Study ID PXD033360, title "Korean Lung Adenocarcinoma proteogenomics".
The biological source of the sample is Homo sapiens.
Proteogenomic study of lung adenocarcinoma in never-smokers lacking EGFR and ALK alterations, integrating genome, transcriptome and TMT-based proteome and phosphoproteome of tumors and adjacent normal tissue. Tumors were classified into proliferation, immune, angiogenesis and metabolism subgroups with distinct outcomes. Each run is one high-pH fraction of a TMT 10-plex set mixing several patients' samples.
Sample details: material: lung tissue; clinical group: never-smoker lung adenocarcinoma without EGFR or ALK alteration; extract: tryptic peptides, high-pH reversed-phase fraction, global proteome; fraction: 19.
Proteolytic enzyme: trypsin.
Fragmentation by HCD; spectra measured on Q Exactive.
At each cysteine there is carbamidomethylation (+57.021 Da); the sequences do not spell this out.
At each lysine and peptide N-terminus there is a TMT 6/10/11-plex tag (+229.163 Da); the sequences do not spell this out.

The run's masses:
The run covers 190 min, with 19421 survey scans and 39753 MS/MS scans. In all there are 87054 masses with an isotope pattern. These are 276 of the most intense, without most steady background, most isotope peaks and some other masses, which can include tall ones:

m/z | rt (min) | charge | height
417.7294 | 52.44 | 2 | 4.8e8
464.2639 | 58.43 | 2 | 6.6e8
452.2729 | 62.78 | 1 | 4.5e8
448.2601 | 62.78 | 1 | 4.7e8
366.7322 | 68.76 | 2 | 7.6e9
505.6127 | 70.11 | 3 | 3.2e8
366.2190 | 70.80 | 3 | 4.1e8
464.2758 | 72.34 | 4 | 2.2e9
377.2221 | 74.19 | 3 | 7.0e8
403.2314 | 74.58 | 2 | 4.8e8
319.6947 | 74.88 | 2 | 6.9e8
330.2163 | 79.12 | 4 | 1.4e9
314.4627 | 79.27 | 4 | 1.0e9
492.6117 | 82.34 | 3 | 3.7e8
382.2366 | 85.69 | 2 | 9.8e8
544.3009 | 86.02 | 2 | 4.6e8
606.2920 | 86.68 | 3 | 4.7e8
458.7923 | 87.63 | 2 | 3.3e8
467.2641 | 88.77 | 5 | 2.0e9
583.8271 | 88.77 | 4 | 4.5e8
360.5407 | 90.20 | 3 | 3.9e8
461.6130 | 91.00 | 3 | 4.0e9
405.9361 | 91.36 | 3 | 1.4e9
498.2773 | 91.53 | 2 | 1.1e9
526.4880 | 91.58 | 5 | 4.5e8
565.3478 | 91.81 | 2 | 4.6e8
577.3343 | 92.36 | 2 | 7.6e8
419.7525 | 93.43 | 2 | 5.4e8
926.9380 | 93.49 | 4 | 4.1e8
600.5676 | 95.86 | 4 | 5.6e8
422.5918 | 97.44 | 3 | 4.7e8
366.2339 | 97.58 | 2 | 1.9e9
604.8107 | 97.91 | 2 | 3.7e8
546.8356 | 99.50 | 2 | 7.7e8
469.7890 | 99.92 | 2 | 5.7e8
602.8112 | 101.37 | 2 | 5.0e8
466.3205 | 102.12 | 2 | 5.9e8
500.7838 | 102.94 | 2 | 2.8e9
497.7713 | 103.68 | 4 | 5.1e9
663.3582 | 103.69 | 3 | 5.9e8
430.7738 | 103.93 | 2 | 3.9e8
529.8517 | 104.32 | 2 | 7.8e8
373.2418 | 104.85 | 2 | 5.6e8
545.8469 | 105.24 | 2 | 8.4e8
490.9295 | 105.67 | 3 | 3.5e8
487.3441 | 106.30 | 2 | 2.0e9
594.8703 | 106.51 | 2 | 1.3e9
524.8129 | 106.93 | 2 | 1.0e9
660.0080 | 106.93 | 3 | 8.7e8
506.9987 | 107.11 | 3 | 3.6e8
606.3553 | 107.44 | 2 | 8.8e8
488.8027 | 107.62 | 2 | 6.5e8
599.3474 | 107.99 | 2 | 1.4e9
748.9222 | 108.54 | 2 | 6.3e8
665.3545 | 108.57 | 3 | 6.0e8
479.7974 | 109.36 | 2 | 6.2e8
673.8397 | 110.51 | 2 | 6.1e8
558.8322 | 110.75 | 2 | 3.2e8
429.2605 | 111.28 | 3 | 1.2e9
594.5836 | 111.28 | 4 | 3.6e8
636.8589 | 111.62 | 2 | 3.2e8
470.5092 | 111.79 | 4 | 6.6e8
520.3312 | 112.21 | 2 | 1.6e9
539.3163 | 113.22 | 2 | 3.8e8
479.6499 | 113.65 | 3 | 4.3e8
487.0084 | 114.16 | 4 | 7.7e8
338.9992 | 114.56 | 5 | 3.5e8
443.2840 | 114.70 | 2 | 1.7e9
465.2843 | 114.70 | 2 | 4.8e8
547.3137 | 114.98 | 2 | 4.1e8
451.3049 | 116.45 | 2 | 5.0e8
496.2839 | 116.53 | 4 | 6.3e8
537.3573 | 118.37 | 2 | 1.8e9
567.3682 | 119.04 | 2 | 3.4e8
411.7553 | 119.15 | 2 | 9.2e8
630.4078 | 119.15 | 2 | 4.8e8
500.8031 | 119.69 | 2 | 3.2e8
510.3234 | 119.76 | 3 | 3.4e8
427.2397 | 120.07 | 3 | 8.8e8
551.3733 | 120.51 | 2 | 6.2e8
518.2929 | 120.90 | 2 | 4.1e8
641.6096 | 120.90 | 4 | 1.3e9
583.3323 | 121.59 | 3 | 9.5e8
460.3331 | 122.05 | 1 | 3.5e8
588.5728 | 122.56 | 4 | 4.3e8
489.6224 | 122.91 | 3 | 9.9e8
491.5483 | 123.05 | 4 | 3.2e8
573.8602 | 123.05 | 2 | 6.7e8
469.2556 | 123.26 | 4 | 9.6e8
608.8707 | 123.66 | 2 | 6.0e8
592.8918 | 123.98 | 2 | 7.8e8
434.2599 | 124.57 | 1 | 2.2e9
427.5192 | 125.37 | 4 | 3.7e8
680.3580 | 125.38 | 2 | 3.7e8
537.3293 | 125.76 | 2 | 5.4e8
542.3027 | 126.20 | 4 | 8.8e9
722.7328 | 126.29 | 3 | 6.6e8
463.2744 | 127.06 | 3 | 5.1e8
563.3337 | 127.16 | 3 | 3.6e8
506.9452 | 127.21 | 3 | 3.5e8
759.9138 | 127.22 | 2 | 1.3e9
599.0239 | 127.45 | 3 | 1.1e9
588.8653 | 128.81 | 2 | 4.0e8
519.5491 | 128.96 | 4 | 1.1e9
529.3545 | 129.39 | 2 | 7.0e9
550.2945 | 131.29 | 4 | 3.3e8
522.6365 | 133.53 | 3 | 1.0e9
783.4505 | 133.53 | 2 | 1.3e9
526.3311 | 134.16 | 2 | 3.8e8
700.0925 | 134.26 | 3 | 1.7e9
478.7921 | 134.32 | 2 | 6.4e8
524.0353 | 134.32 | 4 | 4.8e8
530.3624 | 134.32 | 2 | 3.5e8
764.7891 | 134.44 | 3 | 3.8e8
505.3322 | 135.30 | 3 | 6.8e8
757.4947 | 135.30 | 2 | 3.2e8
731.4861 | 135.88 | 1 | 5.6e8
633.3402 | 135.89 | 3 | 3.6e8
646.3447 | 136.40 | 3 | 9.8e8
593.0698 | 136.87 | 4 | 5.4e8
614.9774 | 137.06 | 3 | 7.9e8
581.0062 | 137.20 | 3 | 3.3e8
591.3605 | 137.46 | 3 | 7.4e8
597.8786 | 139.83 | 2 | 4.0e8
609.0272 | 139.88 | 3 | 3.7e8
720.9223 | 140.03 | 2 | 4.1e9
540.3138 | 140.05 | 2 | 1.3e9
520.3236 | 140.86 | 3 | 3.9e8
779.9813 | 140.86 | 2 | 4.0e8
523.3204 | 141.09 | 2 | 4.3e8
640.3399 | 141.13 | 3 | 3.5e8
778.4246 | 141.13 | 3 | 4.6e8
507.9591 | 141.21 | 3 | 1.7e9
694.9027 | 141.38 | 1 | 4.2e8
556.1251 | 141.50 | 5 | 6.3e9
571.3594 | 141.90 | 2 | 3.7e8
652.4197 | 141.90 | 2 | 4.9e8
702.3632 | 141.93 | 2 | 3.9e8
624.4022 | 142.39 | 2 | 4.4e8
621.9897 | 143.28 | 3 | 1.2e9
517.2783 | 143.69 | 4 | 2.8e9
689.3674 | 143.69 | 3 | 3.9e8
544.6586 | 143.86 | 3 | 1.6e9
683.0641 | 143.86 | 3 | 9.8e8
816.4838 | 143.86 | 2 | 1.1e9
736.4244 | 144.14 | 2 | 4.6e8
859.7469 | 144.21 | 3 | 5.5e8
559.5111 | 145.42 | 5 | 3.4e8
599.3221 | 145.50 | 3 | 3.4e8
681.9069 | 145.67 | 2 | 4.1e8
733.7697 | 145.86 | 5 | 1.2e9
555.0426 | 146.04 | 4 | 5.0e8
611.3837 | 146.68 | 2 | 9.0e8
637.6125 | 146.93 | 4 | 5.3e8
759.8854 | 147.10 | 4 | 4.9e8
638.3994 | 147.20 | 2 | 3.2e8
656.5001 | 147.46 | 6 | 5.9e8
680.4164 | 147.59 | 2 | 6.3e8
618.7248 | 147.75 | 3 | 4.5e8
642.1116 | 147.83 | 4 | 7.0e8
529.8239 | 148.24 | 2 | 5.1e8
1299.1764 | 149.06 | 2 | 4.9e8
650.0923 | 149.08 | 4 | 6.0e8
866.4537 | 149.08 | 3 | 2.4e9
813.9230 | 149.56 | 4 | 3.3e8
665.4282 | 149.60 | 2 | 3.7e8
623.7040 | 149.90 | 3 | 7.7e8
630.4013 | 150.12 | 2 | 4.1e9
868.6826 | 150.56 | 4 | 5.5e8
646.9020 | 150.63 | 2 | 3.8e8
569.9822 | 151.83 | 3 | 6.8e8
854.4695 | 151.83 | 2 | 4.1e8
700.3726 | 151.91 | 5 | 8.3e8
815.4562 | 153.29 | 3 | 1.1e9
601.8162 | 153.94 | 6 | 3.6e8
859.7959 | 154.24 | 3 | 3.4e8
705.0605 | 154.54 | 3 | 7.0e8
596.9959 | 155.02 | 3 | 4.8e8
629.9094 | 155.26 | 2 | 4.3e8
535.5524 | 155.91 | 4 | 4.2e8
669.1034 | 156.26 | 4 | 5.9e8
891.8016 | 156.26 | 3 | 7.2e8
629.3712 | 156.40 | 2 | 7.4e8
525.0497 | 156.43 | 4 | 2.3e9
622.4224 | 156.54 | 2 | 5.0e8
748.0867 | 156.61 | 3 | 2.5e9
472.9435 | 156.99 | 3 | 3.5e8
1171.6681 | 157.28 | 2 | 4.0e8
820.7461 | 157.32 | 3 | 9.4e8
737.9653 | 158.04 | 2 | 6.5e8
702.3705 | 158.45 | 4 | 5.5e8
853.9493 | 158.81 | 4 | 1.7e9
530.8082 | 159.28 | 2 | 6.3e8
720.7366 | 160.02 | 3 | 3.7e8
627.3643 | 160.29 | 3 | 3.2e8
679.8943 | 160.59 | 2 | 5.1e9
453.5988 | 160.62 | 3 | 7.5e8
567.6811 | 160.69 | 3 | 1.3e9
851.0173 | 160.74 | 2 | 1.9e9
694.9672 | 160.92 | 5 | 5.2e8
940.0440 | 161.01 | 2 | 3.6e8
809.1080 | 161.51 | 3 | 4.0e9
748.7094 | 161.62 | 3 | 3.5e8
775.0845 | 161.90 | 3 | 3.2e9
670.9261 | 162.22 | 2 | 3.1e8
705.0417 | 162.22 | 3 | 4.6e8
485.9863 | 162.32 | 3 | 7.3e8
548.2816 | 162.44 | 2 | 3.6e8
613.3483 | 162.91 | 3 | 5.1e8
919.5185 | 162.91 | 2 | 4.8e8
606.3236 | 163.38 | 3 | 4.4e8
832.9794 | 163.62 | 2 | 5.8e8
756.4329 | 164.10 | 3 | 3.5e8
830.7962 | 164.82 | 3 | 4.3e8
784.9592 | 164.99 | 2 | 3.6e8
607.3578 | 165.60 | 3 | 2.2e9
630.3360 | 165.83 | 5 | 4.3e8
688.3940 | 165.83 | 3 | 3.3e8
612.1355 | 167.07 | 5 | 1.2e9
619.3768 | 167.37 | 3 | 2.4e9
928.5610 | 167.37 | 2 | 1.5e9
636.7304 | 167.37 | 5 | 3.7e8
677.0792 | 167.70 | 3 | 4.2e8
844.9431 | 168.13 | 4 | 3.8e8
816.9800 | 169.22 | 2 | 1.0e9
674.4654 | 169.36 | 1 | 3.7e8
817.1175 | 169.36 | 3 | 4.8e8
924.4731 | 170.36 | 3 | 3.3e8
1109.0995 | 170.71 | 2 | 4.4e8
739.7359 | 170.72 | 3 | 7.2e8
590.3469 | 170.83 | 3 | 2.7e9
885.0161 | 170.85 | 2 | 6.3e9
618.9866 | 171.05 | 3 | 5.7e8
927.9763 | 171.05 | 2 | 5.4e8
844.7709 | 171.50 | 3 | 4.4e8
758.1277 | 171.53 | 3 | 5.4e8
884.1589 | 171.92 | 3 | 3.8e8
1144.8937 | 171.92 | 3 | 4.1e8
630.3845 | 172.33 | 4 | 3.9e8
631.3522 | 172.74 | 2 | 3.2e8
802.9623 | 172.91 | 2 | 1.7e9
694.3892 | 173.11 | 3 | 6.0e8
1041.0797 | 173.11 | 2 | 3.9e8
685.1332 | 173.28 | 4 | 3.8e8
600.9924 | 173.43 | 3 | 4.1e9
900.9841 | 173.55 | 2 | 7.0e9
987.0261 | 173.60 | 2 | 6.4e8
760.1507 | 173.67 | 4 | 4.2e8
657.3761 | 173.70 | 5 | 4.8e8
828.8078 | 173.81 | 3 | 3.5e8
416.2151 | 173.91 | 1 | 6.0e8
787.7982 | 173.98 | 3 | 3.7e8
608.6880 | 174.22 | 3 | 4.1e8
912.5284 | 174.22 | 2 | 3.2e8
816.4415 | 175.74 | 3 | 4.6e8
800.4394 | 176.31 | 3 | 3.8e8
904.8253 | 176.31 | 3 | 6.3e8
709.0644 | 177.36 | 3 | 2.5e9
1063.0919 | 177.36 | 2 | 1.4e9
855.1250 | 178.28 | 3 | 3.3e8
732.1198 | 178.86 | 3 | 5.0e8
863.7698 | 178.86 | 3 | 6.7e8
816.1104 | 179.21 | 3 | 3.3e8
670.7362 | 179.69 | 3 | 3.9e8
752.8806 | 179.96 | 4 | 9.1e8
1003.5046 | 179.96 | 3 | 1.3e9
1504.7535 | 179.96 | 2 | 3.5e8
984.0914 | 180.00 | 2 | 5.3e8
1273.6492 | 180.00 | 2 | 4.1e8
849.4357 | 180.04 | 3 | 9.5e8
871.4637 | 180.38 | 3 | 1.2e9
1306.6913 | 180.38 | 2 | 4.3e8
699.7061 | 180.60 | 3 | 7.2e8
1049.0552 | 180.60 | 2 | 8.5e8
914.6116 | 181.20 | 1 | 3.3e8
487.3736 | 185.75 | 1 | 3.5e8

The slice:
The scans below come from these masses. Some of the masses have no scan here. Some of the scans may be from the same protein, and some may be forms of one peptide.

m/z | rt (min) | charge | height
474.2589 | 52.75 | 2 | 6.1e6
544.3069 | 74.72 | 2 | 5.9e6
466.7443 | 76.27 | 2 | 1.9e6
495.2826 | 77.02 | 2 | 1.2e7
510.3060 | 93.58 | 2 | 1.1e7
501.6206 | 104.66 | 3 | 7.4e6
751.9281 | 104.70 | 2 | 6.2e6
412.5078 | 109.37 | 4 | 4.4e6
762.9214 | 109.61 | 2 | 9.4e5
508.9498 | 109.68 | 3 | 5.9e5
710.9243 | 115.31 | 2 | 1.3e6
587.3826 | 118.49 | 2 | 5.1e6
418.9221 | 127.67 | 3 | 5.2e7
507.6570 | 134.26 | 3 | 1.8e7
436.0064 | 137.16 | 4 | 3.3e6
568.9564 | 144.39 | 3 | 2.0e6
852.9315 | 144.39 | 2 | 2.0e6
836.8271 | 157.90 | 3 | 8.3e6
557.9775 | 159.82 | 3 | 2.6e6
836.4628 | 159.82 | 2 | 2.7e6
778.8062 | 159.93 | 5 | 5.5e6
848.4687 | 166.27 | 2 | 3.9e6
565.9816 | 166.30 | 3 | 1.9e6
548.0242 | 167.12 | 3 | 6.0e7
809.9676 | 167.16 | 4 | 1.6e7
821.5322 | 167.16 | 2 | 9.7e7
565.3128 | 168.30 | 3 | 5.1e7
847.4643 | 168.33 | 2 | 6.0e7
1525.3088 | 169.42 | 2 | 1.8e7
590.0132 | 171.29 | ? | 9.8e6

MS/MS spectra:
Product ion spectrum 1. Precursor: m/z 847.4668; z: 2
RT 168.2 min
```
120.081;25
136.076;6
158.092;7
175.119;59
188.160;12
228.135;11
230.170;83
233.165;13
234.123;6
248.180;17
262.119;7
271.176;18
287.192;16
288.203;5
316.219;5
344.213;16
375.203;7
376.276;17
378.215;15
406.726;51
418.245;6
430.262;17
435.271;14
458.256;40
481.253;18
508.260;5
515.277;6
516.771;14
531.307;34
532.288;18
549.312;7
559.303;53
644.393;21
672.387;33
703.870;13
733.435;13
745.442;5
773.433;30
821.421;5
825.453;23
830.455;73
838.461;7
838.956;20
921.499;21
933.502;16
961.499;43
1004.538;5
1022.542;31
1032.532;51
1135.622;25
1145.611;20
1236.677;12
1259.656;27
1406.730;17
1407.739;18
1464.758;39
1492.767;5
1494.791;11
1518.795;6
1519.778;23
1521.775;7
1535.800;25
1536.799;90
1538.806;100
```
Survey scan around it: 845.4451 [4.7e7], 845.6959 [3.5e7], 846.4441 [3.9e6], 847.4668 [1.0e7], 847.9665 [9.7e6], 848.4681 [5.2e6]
Explained peaks: {"y1": 175.119, "y2": 288.203, "y3": 435.271, "y4": 549.312, "y6": 733.435, "y8": 921.499, "y9": 1022.542, "y10": 1135.622, "y11": 1236.677, "y13": 1407.739, "b1": 287.192, "b2": 344.213, "b3": 458.256, "b4": 559.303, "b5": 672.387, "b6": 773.433, "b7": 830.455, "b8": 961.499, "b9": 1032.532, "b10": 1145.611, "b11": 1259.656, "b12": 1406.730, "y1-NH3": 158.092, "y2-NH3": 271.176, "y3-NH3": 418.245, "y4-H2O": 531.307, "y4-NH3": 532.288, "y9-H2O": 1004.538, "a2": 316.219, "a3": 430.262, "a5": 644.393, "a6": 745.442, "a8": 933.502, "p-H2O++": 838.461, "p-NH3++": 838.956, "LN internal": 228.135, "NF-CO internal": 234.123, "NF internal": 262.119, "LNF internal": 375.203, "imm(F)": 120.081, "cleaved tag": 230.170}
ID: GGNTLTGMALNFIR
Reliability: 99%
Protein: Collagen alpha-1(XII) chain (COL12A1, Q99715)

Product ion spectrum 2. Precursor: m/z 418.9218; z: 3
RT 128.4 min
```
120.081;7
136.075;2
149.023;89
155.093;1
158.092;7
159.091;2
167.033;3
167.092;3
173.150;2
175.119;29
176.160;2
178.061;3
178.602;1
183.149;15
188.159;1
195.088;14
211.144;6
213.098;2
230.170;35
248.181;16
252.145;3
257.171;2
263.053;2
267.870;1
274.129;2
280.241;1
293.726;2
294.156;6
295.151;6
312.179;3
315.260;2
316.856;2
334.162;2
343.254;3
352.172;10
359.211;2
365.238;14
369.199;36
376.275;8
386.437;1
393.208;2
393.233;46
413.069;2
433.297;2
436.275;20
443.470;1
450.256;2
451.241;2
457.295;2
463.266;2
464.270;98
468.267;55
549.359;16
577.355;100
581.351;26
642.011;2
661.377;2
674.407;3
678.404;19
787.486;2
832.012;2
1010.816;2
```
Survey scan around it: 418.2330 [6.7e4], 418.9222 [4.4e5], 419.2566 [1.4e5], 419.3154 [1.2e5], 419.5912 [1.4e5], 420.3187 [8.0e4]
Explained peaks: {"y1": 175.119, "y2": 312.179, "y3": 369.199, "y4": 468.267, "y5": 581.351, "y6": 678.404, "b1": 393.233, "b2": 464.270, "b3": 577.355, "b4": 674.407, "b5": 787.486, "y1-NH3": 158.092, "y2-NH3": 295.151, "y3-NH3": 352.172, "y4-H2O": 450.256, "y4-NH3": 451.241, "y6-NH3": 661.377, "a1": 365.238, "a2": 436.275, "a3": 549.359, "GH-CO internal": 167.092, "LP-CO internal": 183.149, "GH internal": 195.088, "LP internal": 211.144, "VGH internal": 294.156, "imm(Y)": 136.075, "cleaved tag": 230.170}
ID: YALPLVGHR
Reliability: 99%
Protein: Protein disulfide-isomerase A4 (PDIA4, P13667)

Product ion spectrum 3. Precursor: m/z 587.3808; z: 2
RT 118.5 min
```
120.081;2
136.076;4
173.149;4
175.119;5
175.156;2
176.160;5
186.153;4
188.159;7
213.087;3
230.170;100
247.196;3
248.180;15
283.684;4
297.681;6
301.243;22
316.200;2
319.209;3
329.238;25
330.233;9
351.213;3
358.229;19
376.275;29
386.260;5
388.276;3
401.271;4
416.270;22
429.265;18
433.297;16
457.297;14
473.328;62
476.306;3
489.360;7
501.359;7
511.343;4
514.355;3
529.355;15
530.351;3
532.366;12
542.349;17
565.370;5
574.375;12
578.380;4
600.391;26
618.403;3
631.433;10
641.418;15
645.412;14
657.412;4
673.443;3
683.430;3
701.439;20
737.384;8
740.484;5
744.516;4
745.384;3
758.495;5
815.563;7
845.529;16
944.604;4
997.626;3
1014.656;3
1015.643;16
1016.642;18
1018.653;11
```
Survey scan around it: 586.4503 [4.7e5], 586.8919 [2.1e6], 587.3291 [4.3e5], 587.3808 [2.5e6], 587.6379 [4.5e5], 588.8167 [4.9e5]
Explained peaks: {"y1": 376.275, "y2": 473.328, "y3": 574.375, "y4": 645.412, "y5": 758.495, "y6": 845.529, "b1": 329.238, "b2": 416.270, "b3": 529.355, "b4": 600.391, "b5": 701.439, "y5-H2O": 740.484, "b3-H2O": 511.343, "b5-H2O": 683.430, "a1": 301.243, "a2": 388.276, "a3": 501.359, "a5": 673.443, "p-H2O++": 578.380, "cleaved tag": 230.170}
ID: VSIATPK
Reliability: 90%
Protein: Pleckstrin homology domain-containing family A member 2 (PLEKHA2, Q9HB19)

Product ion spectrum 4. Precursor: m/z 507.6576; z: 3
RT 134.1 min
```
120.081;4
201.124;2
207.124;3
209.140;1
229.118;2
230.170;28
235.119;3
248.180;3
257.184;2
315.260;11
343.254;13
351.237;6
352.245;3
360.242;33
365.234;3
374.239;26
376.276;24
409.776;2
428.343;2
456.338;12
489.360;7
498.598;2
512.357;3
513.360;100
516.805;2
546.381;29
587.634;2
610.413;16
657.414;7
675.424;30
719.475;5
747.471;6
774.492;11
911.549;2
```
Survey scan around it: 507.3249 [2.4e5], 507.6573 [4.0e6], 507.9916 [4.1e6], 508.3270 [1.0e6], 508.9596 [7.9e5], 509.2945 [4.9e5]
Explained peaks: {"y1": 376.276, "y2": 489.360, "y3": 546.381, "y4": 675.424, "y5": 774.492, "y6": 911.549, "b1": 343.254, "b2": 456.338, "b3": 513.360, "b4": 610.413, "b5": 747.471, "b5++": 374.239, "b8++": 516.805, "y4-H2O": 657.414, "b5-H2O++": 365.234, "a1": 315.260, "a2": 428.343, "a5": 719.475, "VE-CO internal": 201.124, "PH-CO internal": 207.124, "VE internal": 229.118, "PH internal": 235.119, "cleaved tag": 230.170}
ID: LLGPHVEGLK
Reliability: 99%
Protein: Mesothelin (MSLN, Q13421)

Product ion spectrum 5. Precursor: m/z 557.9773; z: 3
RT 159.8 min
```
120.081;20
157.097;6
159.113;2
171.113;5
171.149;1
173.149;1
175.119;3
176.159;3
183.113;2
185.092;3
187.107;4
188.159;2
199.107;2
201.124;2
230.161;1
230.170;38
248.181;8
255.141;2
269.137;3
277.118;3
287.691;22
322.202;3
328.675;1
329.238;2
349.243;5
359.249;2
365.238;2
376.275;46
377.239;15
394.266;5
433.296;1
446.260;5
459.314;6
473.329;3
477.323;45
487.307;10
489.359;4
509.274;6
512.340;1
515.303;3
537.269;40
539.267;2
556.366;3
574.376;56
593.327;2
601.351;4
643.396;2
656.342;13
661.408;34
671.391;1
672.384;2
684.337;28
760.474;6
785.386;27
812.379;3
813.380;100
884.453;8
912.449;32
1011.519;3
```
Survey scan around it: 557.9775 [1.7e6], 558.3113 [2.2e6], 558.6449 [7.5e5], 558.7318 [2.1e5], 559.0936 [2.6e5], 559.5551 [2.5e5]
Explained peaks: {"y1": 376.275, "y2": 477.323, "y3": 574.376, "y3++": 287.691, "y4": 661.408, "y5": 760.474, "b1": 377.239, "b2": 537.269, "b3": 684.337, "b4": 813.380, "b5": 912.449, "b6": 1011.519, "y1-NH3": 359.249, "y2-H2O": 459.314, "y2-H2O++": 230.161, "y3-H2O": 556.366, "y4-H2O": 643.396, "y4-H2O++": 322.202, "a1": 349.243, "a2": 509.274, "a3": 656.342, "a4": 785.386, "a5": 884.453, "SP-CO internal": 157.097, "VS-CO internal": 159.113, "PT-CO internal": 171.113, "SP internal": 185.092, "VS internal": 187.107, "PT internal": 199.107, "FE internal": 277.118, "imm(F)": 120.081, "cleaved tag": 230.170}
ID: FCFEVVSPTK
Reliability: 99%
Protein: Arf-GAP with coiled-coil, ANK repeat and PH domain-containing protein 2 (ACAP2, Q15057)

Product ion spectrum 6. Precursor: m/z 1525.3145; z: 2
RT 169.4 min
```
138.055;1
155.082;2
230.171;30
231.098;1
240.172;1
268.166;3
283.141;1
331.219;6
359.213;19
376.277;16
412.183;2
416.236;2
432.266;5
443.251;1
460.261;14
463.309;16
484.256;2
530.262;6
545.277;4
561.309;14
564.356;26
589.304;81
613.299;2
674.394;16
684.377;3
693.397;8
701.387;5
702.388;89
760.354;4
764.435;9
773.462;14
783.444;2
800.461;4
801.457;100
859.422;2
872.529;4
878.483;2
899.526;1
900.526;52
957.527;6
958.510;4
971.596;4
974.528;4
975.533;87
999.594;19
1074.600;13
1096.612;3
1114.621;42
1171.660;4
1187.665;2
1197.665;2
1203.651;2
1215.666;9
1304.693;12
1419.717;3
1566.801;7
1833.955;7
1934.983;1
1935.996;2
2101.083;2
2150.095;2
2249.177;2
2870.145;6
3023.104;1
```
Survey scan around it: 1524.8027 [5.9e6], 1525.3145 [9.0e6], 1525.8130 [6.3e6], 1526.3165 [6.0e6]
Explained peaks: {"y1": 376.277, "y2": 463.309, "y3": 564.356, "y4": 693.397, "y5": 764.435, "y6": 878.483, "y7": 975.533, "y8": 1074.600, "y9": 1203.651, "y10": 1304.693, "y11": 1419.717, "y12": 1566.801, "y15": 1833.955, "y16": 1934.983, "b1": 359.213, "b2": 460.261, "b3": 589.304, "b4": 702.388, "b5": 801.457, "b6": 900.526, "b7": 999.594, "b8": 1114.621, "b9": 1215.666, "y7-H2O": 957.527, "y7-NH3": 958.510, "b4-H2O": 684.377, "b5-H2O": 783.444, "b8-H2O": 1096.612, "b9-H2O": 1197.665, "a1": 331.219, "a2": 432.266, "a3": 561.309, "a4": 674.394, "a5": 773.462, "a6": 872.529, "a7": 971.596, "PG internal": 155.082, "TE internal": 231.098, "PGI internal": 268.166, "PNA internal": 283.141, "PNAE internal": 412.183, "TELV internal": 443.251, "PGIFD internal": 530.262, "cleaved tag": 230.171, "y16 13C": 1935.996}
ID: ETELVVVDTPGIFDTEVPNAETSK at M+1
Reliability: 90%
Protein: GTPase IMAP family member 4 (GIMAP4, Q9NUV9)

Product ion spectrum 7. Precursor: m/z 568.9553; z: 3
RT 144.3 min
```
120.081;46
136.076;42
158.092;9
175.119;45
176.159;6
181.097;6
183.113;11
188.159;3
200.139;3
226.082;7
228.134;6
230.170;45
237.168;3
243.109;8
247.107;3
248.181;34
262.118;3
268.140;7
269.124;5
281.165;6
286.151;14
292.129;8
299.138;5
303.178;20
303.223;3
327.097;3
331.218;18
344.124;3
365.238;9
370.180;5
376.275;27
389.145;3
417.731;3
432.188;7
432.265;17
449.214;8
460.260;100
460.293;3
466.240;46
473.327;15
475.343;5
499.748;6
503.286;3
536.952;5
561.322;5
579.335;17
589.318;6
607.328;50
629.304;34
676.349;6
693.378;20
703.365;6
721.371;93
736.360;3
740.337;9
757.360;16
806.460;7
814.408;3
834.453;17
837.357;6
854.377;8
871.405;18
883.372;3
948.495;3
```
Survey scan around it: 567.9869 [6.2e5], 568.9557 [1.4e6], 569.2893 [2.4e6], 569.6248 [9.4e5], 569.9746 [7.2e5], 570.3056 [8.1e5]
Explained peaks: {"y1": 175.119, "y2": 303.178, "y3": 466.240, "y4": 629.304, "y5": 757.360, "y6": 871.405, "b1": 331.218, "b2": 460.260, "b3": 607.328, "b4": 721.371, "b5": 834.453, "b6": 948.495, "y1-NH3": 158.092, "y2-NH3": 286.151, "y3-NH3": 449.214, "y5-NH3": 740.337, "y6-NH3": 854.377, "b3-H2O": 589.318, "b4-H2O": 703.365, "a1": 303.223, "a2": 432.265, "a3": 579.335, "a4": 693.378, "a5": 806.460, "NL-CO internal": 200.139, "NL internal": 228.134, "NQ internal": 243.109, "FN internal": 262.118, "QY internal": 292.129, "imm(F)": 120.081, "imm(Y)": 136.076, "cleaved tag": 230.170}
ID: TEFNLNQYYQR
Reliability: 99%
Protein: Collagen alpha-1(XII) chain (COL12A1, Q99715)

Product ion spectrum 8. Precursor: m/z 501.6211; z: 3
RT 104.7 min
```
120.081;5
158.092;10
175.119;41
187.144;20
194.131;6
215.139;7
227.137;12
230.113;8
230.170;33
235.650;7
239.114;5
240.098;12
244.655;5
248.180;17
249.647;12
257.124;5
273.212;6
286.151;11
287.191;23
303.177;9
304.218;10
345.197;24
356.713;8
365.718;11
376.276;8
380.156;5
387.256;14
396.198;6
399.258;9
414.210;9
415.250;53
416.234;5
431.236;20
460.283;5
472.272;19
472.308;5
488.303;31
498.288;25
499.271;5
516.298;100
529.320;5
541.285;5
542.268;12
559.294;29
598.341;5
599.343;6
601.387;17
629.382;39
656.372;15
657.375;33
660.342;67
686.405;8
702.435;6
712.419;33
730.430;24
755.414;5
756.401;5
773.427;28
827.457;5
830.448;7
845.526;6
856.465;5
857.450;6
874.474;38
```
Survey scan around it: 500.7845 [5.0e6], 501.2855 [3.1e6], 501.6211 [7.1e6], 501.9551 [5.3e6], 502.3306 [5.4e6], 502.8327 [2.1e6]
Explained peaks: {"y1": 175.119, "y2": 303.177, "y3": 431.236, "y4": 559.294, "y5": 660.342, "y6": 773.427, "y7": 874.474, "b1": 287.191, "b2": 415.250, "b3": 516.298, "b4": 629.382, "b5": 730.430, "y1-NH3": 158.092, "y2-NH3": 286.151, "y3-NH3": 414.210, "y4-H2O": 541.285, "y4-NH3": 542.268, "y6-H2O": 755.414, "y6-NH3": 756.401, "y7-H2O": 856.465, "y7-NH3": 857.450, "b3-H2O": 498.288, "b3-NH3": 499.271, "b5-H2O": 712.419, "a2": 387.256, "a3": 488.303, "a4": 601.387, "a5": 702.435, "TL-CO internal": 187.144, "TL internal": 215.139, "QT internal": 230.113, "QQ internal": 257.124, "cleaved tag": 230.170}
ID: GQTLTLTQQQR
Reliability: 99%
Protein: Calcium-transporting ATPase type 2C member 1 (ATP2C1, P98194)

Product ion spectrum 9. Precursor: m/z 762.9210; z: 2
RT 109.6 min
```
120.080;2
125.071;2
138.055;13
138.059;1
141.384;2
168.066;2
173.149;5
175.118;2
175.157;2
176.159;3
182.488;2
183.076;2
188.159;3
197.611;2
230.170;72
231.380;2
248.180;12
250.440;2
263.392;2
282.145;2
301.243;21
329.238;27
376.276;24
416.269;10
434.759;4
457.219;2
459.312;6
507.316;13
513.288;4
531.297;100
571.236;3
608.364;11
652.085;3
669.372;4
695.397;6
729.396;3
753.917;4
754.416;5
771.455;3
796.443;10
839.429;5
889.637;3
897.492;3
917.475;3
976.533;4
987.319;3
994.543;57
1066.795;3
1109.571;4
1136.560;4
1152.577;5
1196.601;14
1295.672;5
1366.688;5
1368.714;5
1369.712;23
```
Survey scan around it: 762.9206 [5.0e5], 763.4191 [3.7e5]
Explained peaks: {"y1": 376.276, "y2": 507.316, "y3": 608.364, "y4": 695.397, "y5": 796.443, "y6": 897.492, "y7": 994.543, "y8": 1109.571, "y9": 1196.601, "b1": 329.238, "b2": 416.269, "b3": 531.297, "b5": 729.396, "b7": 917.475, "y7-H2O": 976.533, "b3-H2O": 513.288, "a1": 301.243, "p-H2O++": 753.917, "cleaved tag": 230.170, "p-H2O++ 13C": 754.416}
ID: VSDPTTSTMK
Reliability: 99%
Protein: Collagen alpha-1(XII) chain (COL12A1, Q99715)

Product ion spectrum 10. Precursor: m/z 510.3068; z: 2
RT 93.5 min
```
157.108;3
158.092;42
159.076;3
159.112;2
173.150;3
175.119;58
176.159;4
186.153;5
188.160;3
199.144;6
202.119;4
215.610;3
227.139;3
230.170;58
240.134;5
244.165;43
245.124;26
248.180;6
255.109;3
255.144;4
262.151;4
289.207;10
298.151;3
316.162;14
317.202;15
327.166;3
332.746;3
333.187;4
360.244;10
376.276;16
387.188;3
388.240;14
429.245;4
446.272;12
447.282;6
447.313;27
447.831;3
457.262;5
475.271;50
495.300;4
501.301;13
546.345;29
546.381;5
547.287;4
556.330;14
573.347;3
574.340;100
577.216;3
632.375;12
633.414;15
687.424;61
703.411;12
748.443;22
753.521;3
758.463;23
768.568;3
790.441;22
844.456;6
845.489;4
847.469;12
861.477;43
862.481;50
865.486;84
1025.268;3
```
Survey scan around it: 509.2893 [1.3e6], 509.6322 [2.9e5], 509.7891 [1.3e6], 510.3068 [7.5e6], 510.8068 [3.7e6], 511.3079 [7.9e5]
Explained peaks: {"y1": 175.119, "y2": 262.151, "y3": 333.187, "y4": 446.272, "y6": 632.375, "y7": 703.411, "b1": 317.202, "b2": 388.240, "b3": 475.271, "b4": 574.340, "b5": 687.424, "b6": 758.463, "b7": 845.489, "y1-H2O": 157.108, "y1-NH3": 158.092, "y2-NH3": 245.124, "y3-NH3": 316.162, "y4-NH3": 429.245, "b3-H2O": 457.262, "b4-H2O": 556.330, "a1": 289.207, "a2": 360.244, "a4": 546.345, "p-H2O++": 501.301, "AS internal": 159.076, "cleaved tag": 230.170}
ID: SASVLASR
Reliability: 99%
Protein: Protein disulfide-isomerase A4 (PDIA4, P13667)

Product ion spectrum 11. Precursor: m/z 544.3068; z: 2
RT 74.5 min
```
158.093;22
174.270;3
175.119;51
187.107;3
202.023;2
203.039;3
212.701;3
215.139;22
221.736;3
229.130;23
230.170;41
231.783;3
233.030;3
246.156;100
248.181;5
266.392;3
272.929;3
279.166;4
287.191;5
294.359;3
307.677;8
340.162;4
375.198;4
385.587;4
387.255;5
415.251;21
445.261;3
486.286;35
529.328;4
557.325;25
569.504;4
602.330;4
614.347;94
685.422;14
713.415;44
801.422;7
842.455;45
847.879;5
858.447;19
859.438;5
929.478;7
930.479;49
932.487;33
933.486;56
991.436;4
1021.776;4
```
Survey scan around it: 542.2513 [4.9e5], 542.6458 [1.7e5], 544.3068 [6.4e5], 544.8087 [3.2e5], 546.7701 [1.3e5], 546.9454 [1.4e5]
Explained peaks: {"y1": 175.119, "y2": 246.156, "y3": 375.198, "y6": 602.330, "y9": 801.422, "b1": 287.191, "b3": 415.251, "b4": 486.286, "b5": 557.325, "b6": 614.347, "b7": 713.415, "b8": 842.455, "y1-NH3": 158.093, "y2-NH3": 229.130, "a3": 387.255, "a5": 529.328, "a7": 685.422, "cleaved tag": 230.170}
ID: GGAAAGVEAR
Reliability: 99%
Protein: Mitochondrial carrier homolog 1 (MTCH1, Q9NZJ7)

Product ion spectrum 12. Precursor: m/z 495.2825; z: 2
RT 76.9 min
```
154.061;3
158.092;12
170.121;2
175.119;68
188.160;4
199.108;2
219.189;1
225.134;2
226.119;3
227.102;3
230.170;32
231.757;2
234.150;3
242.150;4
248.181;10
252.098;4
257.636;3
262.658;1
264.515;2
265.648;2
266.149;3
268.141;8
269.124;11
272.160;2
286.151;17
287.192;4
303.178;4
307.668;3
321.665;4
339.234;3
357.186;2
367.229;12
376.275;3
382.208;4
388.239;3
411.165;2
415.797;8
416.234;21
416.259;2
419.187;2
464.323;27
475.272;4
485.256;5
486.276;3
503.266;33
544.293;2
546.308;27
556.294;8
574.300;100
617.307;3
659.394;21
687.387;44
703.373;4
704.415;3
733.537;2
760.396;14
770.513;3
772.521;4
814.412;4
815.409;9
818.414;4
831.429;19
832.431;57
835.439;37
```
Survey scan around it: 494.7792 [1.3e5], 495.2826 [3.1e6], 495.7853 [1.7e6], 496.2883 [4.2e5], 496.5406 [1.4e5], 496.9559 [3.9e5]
Explained peaks: {"y1": 175.119, "y2": 303.178, "y3": 416.259, "y6": 703.373, "b1": 287.192, "b2": 416.234, "b3": 503.266, "b4": 574.300, "b5": 687.387, "y1-NH3": 158.092, "y2-NH3": 286.151, "b3-H2O": 485.256, "b4-H2O": 556.294, "a2": 388.239, "a3": 475.272, "a4": 546.308, "a5": 659.394, "p-H2O++": 486.276, "LQ internal": 242.150, "SAL internal": 272.160, "cleaved tag": 230.170}
ID: GESALQR
Reliability: 98%
Protein: Arf-GAP with coiled-coil, ANK repeat and PH domain-containing protein 2 (ACAP2, Q15057)

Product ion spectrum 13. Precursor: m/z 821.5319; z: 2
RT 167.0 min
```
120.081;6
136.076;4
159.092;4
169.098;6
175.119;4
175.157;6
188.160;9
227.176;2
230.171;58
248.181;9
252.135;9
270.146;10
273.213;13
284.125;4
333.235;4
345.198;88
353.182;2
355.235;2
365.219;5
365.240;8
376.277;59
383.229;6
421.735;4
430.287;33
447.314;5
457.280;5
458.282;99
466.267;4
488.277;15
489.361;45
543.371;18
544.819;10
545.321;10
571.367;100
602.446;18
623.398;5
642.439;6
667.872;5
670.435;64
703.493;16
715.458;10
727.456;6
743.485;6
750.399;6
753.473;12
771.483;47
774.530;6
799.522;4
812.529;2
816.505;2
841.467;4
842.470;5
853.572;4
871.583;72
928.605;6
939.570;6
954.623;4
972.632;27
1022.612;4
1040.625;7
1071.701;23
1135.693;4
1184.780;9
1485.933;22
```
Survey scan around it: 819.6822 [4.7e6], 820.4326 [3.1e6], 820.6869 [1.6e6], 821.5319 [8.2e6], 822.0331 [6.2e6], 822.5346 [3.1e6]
Explained peaks: {"y1": 376.277, "y2": 489.361, "y3": 602.446, "y4": 703.493, "y5": 774.530, "y6": 871.583, "y7": 972.632, "y8": 1071.701, "y9": 1184.780, "b1": 345.198, "b2": 458.282, "b3": 571.367, "b4": 670.435, "b5": 771.483, "b7": 939.570, "b8": 1040.625, "y6-H2O": 853.572, "y7-H2O": 954.623, "b5-H2O": 753.473, "b8-H2O": 1022.612, "b9-H2O": 1135.693, "a2": 430.287, "a3": 543.371, "a4": 642.439, "a5": 743.485, "p-H2O++": 812.529, "PA internal": 169.098, "LI internal": 227.176, "TPA-H2O internal": 252.135, "TPA internal": 270.146, "PATI internal": 383.229, "cleaved tag": 230.171}
ID: DLIVTPATILK
Reliability: 99%
Protein: Branched-chain-amino-acid aminotransferase, cytosolic (BCAT1, P54687)

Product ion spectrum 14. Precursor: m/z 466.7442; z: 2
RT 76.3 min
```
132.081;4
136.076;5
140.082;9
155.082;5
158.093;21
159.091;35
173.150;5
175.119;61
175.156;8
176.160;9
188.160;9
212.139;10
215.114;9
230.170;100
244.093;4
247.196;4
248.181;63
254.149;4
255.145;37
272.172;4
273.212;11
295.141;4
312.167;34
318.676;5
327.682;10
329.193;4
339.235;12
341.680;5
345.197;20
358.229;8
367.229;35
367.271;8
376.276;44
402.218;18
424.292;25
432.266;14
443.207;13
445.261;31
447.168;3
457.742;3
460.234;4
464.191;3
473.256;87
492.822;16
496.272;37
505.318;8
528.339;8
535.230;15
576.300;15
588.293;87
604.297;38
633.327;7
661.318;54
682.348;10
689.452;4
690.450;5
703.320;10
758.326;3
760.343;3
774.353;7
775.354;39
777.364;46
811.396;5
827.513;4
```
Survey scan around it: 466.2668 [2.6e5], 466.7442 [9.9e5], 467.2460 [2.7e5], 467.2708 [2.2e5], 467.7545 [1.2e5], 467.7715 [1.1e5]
Explained peaks: {"y1": 175.119, "y2": 272.172, "y3": 329.193, "y4": 460.234, "y6": 588.293, "b1": 345.197, "b2": 402.218, "b3": 473.256, "b4": 604.297, "b5": 661.318, "y1-NH3": 158.093, "y2-NH3": 255.145, "y3-NH3": 312.167, "y4-NH3": 443.207, "a3": 445.261, "a4": 576.300, "a5": 633.327, "p-H2O++": 457.742, "GP internal": 155.082, "cleaved tag": 230.170}
ID: DGAMGPR
Reliability: 99%
Protein: Collagen alpha-1(XII) chain (COL12A1, Q99715) (or a close relative)

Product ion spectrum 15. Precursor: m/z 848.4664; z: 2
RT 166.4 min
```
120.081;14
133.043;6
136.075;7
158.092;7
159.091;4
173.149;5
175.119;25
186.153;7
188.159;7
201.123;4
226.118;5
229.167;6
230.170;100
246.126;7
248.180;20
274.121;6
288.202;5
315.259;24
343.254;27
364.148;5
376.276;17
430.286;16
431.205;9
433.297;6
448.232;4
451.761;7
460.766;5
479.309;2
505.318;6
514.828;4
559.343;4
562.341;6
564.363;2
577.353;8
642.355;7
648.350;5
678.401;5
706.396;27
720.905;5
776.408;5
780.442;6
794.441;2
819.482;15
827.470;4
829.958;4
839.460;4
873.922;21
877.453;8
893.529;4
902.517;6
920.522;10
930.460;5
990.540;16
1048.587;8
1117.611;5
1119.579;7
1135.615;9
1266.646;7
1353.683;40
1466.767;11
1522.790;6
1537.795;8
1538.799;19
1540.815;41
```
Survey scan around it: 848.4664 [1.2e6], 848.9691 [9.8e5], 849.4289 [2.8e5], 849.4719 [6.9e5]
Explained peaks: {"y1": 175.119, "y2": 288.202, "y3": 448.232, "y5": 648.350, "y6": 776.408, "y7": 877.453, "y8": 990.540, "y9": 1119.579, "y10": 1266.646, "y11": 1353.683, "b1": 343.254, "b2": 430.286, "b3": 577.353, "b4": 706.396, "b5": 819.482, "b6": 920.522, "b7": 1048.587, "b8": 1135.615, "y1-NH3": 158.092, "y3-NH3": 431.205, "b3-H2O": 559.343, "b6-H2O": 902.517, "b8-H2O": 1117.611, "a1": 315.259, "a4": 678.401, "p-H2O++": 839.460, "SI internal": 201.123, "IC-CO internal": 246.126, "IC internal": 274.121, "SFE internal": 364.148, "imm(F)": 120.081, "imm(C(cam))": 133.043, "cleaved tag": 230.170}
ID: ISFELTQSICLR
Reliability: 99%
Protein: Collagen alpha-1(XII) chain (COL12A1, Q99715)

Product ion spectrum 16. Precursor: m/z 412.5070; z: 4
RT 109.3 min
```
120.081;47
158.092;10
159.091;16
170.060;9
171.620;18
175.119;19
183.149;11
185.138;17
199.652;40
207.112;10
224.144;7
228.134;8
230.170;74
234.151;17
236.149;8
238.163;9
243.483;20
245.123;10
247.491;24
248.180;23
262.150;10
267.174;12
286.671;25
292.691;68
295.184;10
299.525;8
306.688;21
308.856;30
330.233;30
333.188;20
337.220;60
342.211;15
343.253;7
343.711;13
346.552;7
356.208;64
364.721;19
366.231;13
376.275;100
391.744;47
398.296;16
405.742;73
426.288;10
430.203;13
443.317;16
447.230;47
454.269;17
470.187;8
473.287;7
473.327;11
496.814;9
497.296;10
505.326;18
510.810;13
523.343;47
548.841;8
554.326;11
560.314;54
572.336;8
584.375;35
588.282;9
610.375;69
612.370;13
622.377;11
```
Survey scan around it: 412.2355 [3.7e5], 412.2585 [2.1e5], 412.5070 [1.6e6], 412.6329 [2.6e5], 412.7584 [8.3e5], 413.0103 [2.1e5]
Explained peaks: {"y1": 376.275, "y2": 523.343, "y3": 610.375, "b3": 572.336, "b3++": 286.671, "b4++": 364.721, "b4+++": 243.483, "b6+++": 308.856, "b7+++": 346.552, "y9-H2O++": 622.377, "b3-H2O": 554.326, "b4-NH3++": 356.208, "b5-NH3++": 405.742, "b6-NH3++": 454.269, "b7-NH3++": 510.810, "imm(F)": 120.081, "cleaved tag": 230.170}
ID: RADRVPISFK
Reliability: 95%
Protein: Trafficking protein particle complex subunit 11 (TRAPPC11, Q7Z392)

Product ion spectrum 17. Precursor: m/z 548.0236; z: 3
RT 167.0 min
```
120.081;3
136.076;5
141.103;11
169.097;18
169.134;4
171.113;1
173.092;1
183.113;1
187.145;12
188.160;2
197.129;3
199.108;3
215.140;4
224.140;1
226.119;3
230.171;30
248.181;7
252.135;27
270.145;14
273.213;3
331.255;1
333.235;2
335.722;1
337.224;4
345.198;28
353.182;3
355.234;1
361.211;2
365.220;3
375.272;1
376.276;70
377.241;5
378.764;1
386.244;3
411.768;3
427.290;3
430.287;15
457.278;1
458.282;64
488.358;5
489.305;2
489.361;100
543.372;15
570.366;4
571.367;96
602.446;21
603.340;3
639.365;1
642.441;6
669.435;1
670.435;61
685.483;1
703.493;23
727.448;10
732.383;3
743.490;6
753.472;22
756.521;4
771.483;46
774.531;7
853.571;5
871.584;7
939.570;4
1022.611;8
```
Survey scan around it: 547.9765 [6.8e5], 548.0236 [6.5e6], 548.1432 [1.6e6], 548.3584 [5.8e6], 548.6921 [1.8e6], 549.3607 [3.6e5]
The same neutral mass as scan 13, at another charge and at about the same time. Recurring here: that scan's b5, b7, y1, y2, y3, y4, y5 and y6.
Explained peaks: {"y1": 376.276, "y2": 489.361, "y3": 602.446, "y4": 703.493, "y5": 774.531, "y6": 871.584, "b1": 345.198, "b2": 458.282, "b3": 571.367, "b4": 670.435, "b5": 771.483, "b7": 939.570, "y4-H2O": 685.483, "y5-H2O": 756.521, "y5-H2O++": 378.764, "y6-H2O": 853.571, "y6-H2O++": 427.290, "b5-H2O": 753.472, "b8-H2O": 1022.611, "a2": 430.287, "a3": 543.372, "a4": 642.441, "a5": 743.490, "PA-CO internal": 141.103, "PA internal": 169.097, "TP-CO internal": 171.113, "AT internal": 173.092, "TI-CO internal": 187.145, "TI-H2O internal": 197.129, "TP internal": 199.108, "TI internal": 215.140, "TPA-H2O internal": 252.135, "TPA internal": 270.145, "cleaved tag": 230.171}
ID: DLIVTPATILK
Reliability: 99%
Protein: Branched-chain-amino-acid aminotransferase, cytosolic (BCAT1, P54687)

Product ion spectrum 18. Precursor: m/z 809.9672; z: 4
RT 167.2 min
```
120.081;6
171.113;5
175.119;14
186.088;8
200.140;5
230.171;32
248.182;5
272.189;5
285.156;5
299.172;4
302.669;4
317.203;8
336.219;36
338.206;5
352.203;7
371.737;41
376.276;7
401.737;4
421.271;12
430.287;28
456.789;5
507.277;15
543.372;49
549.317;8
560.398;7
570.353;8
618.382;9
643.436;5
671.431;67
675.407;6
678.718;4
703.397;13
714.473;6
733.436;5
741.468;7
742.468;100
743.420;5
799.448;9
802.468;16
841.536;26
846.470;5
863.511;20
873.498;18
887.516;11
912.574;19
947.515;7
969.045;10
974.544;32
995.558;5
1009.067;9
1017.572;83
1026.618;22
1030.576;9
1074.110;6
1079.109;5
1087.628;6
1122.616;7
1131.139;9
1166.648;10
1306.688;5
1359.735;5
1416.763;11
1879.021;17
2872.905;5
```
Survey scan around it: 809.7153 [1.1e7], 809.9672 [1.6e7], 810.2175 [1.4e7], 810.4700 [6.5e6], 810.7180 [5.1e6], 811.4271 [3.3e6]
Relative to scan 1, the neutral mass is about 1542.92 Da heavier. Recurring here: scan 1's y1, y4 and y6.
Explained peaks: {"y1": 175.119, "y4": 549.317, "y6": 733.436, "b1": 317.203, "b2": 430.287, "b3": 543.372, "b4": 671.431, "b5": 742.468, "b6": 841.536, "b7": 912.574, "b8": 1026.618, "y8-CH4SO": 873.498, "y9-CH4SO": 974.544, "y10-CH4SO": 1087.628, "y13-CH4SO": 1359.735, "y14-CH4SO": 1416.763, "a4": 643.436, "a5": 714.473, "VAN internal": 285.156, "QAV internal": 299.172, "PYK internal": 618.382, "PYKG internal": 675.407, "PYKGGN internal": 846.470, "imm(F)": 120.081, "cleaved tag": 230.171}
ID: SLLQAVANLPYKGGNTLTGM[Oxidation]ALNFIR
Reliability: 90%
Protein: Collagen alpha-1(XII) chain (COL12A1, Q99715)

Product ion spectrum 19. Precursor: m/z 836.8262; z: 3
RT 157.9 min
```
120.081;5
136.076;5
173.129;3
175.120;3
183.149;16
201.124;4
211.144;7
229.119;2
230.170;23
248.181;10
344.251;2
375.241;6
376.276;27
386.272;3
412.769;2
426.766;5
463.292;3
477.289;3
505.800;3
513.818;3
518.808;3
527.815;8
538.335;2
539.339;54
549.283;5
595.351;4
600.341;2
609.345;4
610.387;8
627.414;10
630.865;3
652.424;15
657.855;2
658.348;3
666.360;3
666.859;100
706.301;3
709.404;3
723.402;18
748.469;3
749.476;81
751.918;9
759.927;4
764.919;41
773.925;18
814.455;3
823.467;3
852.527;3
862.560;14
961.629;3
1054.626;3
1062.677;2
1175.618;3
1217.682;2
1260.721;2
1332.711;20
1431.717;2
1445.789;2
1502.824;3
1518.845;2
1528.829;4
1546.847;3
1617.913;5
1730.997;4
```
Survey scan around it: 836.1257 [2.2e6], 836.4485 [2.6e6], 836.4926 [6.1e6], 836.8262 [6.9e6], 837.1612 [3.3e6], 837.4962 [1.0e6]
Explained peaks: {"y1": 376.276, "y2": 539.339, "y3": 652.424, "y4": 749.476, "y4++": 375.241, "y5": 862.560, "y6": 961.629, "y7": 1062.677, "b1": 386.272, "b3": 627.414, "b5": 852.527, "b5++": 426.766, "b6++": 477.289, "b7": 1054.626, "b7++": 527.815, "b8": 1217.682, "b8++": 609.345, "b9": 1332.711, "b9++": 666.859, "b10": 1445.789, "b10++": 723.402, "b11": 1546.847, "b11++": 773.925, "b12++": 823.467, "b3-NH3": 610.387, "b7-H2O++": 518.808, "b8-H2O++": 600.341, "b9-H2O++": 657.855, "b9-NH3++": 658.348, "b11-H2O": 1528.829, "b11-H2O++": 764.919, "b12-H2O++": 814.455, "a11": 1518.845, "TV-CO internal": 173.129, "LP-CO internal": 183.149, "TV internal": 201.124, "LP internal": 211.144, "DI internal": 229.119, "PQTTYD internal": 706.301, "imm(Y)": 136.076, "cleaved tag": 230.170}
ID: RLQPQTTYDITVLPIYK at M+1
Reliability: 99%
Protein: Collagen alpha-1(XII) chain (COL12A1, Q99715)

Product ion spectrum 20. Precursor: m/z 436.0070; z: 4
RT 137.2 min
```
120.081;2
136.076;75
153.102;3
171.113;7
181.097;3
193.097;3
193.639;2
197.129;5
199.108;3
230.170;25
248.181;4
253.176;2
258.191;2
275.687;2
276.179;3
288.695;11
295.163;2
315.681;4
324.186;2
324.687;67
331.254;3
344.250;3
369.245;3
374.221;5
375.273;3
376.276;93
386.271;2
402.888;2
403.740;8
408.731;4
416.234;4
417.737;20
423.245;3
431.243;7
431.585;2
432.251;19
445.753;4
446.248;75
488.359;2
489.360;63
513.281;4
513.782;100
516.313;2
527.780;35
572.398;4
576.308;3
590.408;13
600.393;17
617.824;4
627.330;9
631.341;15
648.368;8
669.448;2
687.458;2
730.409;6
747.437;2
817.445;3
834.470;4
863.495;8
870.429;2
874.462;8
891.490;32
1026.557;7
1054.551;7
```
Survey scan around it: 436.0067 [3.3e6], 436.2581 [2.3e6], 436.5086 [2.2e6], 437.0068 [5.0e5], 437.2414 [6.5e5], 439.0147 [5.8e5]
Explained peaks: {"y1": 376.276, "y2": 489.360, "y3": 590.408, "y4": 687.458, "b1": 386.271, "b1++": 193.639, "b3": 648.368, "b3++": 324.687, "b4": 747.437, "b4++": 374.221, "b5": 834.470, "b5++": 417.737, "b6": 891.490, "b6++": 446.248, "b7": 1054.551, "b7++": 527.780, "b8++": 576.308, "y3-H2O": 572.398, "y4-H2O": 669.448, "b2-NH3": 516.313, "b3-NH3": 631.341, "b3-H2O++": 315.681, "b4-NH3": 730.409, "b5-NH3": 817.445, "b5-H2O++": 408.731, "b6-NH3": 874.462, "b9-H2O++": 617.824, "a6": 863.495, "a7": 1026.557, "PT-CO internal": 171.113, "PT-H2O internal": 181.097, "PT internal": 199.108, "imm(F)": 120.081, "imm(Y)": 136.076, "cleaved tag": 230.170}
ID: RFDVSGYPTLK
Reliability: 50%
Other possibilities: RFDVSGYPTIK (confidence 50%)
Protein: Protein disulfide-isomerase A4 (PDIA4, P13667)

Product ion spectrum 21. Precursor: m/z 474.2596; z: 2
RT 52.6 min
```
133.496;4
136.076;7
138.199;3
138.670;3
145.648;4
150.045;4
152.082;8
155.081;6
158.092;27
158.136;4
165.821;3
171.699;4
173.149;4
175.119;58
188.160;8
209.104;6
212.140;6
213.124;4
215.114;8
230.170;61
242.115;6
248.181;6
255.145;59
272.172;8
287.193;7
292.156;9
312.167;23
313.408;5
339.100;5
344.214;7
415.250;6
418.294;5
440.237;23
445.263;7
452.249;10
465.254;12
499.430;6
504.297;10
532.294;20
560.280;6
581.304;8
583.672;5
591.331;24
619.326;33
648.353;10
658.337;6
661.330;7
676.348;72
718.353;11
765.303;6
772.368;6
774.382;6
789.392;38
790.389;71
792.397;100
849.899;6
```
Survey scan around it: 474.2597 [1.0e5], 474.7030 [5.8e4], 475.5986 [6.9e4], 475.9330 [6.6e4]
Explained peaks: {"y1": 175.119, "y2": 272.172, "y6": 560.280, "y7": 661.330, "b1": 287.193, "b3": 445.263, "b4": 532.294, "b5": 619.326, "b6": 676.348, "y1-NH3": 158.092, "y2-NH3": 255.145, "y3-NH3": 312.167, "b6-H2O": 658.337, "a4": 504.297, "a5": 591.331, "a6": 648.353, "p-H2O++": 465.254, "SGP internal": 242.115, "cleaved tag": 230.170}
ID: GTGSSGPR
Reliability: 99%
Protein: Collagen alpha-1(XII) chain (COL12A1, Q99715)

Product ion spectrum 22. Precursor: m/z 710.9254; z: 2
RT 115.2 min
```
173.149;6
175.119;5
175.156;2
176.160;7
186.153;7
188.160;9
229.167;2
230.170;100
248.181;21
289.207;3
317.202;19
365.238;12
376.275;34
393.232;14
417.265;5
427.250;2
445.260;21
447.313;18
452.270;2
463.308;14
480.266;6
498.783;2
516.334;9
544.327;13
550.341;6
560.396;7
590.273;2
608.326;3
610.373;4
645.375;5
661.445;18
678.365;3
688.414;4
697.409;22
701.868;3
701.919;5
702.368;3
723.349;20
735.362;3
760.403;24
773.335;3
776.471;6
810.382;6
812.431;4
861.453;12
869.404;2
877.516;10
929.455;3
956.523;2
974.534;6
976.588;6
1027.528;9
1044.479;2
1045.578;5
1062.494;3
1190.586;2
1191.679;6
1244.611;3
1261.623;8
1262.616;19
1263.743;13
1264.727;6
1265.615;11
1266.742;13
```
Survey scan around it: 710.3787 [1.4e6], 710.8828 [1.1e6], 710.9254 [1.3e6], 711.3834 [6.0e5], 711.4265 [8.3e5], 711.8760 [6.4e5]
Explained peaks: {"y1": 376.275, "y2": 447.313, "y3": 560.396, "y4": 661.445, "y5": 776.471, "y6": 877.516, "y7": 976.588, "b1": 317.202, "b2": 445.260, "b3": 544.327, "b4": 645.375, "b5": 760.403, "b6": 861.453, "b7": 974.534, "b8": 1045.578, "b2-H2O": 427.250, "b7-H2O": 956.523, "a1": 289.207, "a2": 417.265, "a3": 516.334, "p-H2O++": 701.919, "cleaved tag": 230.170}
ID: SQVTDTLAK
Reliability: 99%
Protein: Cytochrome b5 reductase 4 (CYB5R4, Q7L1T6)

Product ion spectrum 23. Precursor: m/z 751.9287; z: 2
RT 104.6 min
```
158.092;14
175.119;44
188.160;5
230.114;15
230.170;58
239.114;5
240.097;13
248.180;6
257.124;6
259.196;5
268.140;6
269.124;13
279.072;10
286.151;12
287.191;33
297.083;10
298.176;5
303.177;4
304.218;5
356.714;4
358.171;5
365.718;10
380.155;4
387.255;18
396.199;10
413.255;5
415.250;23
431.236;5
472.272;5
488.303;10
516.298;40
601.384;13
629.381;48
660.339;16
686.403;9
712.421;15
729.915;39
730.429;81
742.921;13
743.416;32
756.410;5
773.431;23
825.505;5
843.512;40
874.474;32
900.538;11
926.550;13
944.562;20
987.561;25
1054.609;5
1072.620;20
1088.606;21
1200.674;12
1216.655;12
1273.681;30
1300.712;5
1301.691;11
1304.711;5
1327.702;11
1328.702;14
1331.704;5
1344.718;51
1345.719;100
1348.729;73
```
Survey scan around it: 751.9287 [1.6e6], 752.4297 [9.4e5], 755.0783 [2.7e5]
The same neutral mass as scan 8, in a different charge state and at about the same time. Recurring here: scan 8's b4, b5, y1, y2, y3, y5, y6 and y7.
Explained peaks: {"y1": 175.119, "y2": 303.177, "y3": 431.236, "y5": 660.339, "y6": 773.431, "y7": 874.474, "y8": 987.561, "y9": 1088.606, "y10": 1216.655, "b1": 287.191, "b2": 415.250, "b3": 516.298, "b4": 629.381, "b5": 730.429, "b6": 843.512, "b7": 944.562, "b8": 1072.620, "b9": 1200.674, "y1-NH3": 158.092, "y2-NH3": 286.151, "b5-H2O": 712.421, "b6-H2O": 825.505, "b7-H2O": 926.550, "b8-H2O": 1054.609, "a1": 259.196, "a2": 387.255, "a3": 488.303, "a4": 601.384, "p-H2O++": 742.921, "p-NH3++": 743.416, "QT internal": 230.114, "QQ internal": 257.124, "TQQ internal": 358.171, "cleaved tag": 230.170}
ID: GQTLTLTQQQR
Reliability: 99%
Protein: Calcium-transporting ATPase type 2C member 1 (ATP2C1, P98194)

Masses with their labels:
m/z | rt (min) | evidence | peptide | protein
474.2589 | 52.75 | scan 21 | GTGSSGPR | COL12A1
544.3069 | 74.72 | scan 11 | GGAAAGVEAR | MTCH1
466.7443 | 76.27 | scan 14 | DGAMGPR | COL12A1 (or a close relative)
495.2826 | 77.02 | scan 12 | GESALQR | ACAP2
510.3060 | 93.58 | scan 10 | SASVLASR | PDIA4
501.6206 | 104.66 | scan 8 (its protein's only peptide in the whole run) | GQTLTLTQQQR | ATP2C1 (rests on one peptide)
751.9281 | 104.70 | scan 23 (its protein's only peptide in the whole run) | GQTLTLTQQQR | ATP2C1 (rests on one peptide)
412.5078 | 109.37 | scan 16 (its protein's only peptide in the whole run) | RADRVPISFK | TRAPPC11 (rests on one peptide)
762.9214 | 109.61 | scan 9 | VSDPTTSTMK | COL12A1
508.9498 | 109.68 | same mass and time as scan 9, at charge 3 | VSDPTTSTMK | COL12A1
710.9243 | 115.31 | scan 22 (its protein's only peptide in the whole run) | SQVTDTLAK | CYB5R4 (rests on one peptide)
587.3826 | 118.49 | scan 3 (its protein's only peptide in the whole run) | VSIATPK | PLEKHA2 (rests on one peptide)
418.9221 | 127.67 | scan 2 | YALPLVGHR | PDIA4
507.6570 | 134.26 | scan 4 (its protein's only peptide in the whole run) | LLGPHVEGLK | MSLN (rests on one peptide)
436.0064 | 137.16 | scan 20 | RFDVSGYPTLK (I or L uncertain) | PDIA4
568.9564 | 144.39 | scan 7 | TEFNLNQYYQR | COL12A1
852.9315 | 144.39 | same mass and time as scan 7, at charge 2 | TEFNLNQYYQR | COL12A1
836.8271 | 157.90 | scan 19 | RLQPQTTYDITVLPIYK at M+1 | COL12A1
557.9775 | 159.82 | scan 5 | FCFEVVSPTK | ACAP2
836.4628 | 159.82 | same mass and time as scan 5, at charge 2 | FCFEVVSPTK | ACAP2
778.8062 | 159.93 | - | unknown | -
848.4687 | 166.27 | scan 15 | ISFELTQSICLR | COL12A1
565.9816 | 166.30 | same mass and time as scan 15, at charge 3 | ISFELTQSICLR | COL12A1
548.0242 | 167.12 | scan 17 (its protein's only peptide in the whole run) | DLIVTPATILK | BCAT1 (rests on one peptide)
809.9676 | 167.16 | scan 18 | SLLQAVANLPYKGGNTLTGM[Oxidation]ALNFIR | COL12A1
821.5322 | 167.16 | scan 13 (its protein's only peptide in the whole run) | DLIVTPATILK | BCAT1 (rests on one peptide)
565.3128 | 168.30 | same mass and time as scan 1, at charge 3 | GGNTLTGMALNFIR | COL12A1
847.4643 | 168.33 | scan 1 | GGNTLTGMALNFIR | COL12A1
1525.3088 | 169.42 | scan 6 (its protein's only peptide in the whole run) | ETELVVVDTPGIFDTEVPNAETSK at M+1 | GIMAP4 (rests on one peptide)
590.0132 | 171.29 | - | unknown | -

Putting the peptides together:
- Scans 1, 7, 9, 14, 15, 18, 19 and 21: 8 peptides of Collagen alpha-1(XII) chain (COL12A1, Q99715). These scans cover residues 190-200, 608-619, 822-831, 1054-1070, 1261-1286, 2847-2853 and 2990-2997 of its 3063 residues. 1 of the peptides could also come from a close relative.
- Scans 2, 10 and 20: 3 peptides of Protein disulfide-isomerase A4 (PDIA4, P13667). These scans cover residues 124-141 and 392-400 of its 645 residues.
- Scans 5 and 12: 2 peptides of Arf-GAP with coiled-coil, ANK repeat and PH domain-containing protein 2 (ACAP2, Q15057). These scans cover residues 328-337 and 398-404 of its 778 residues.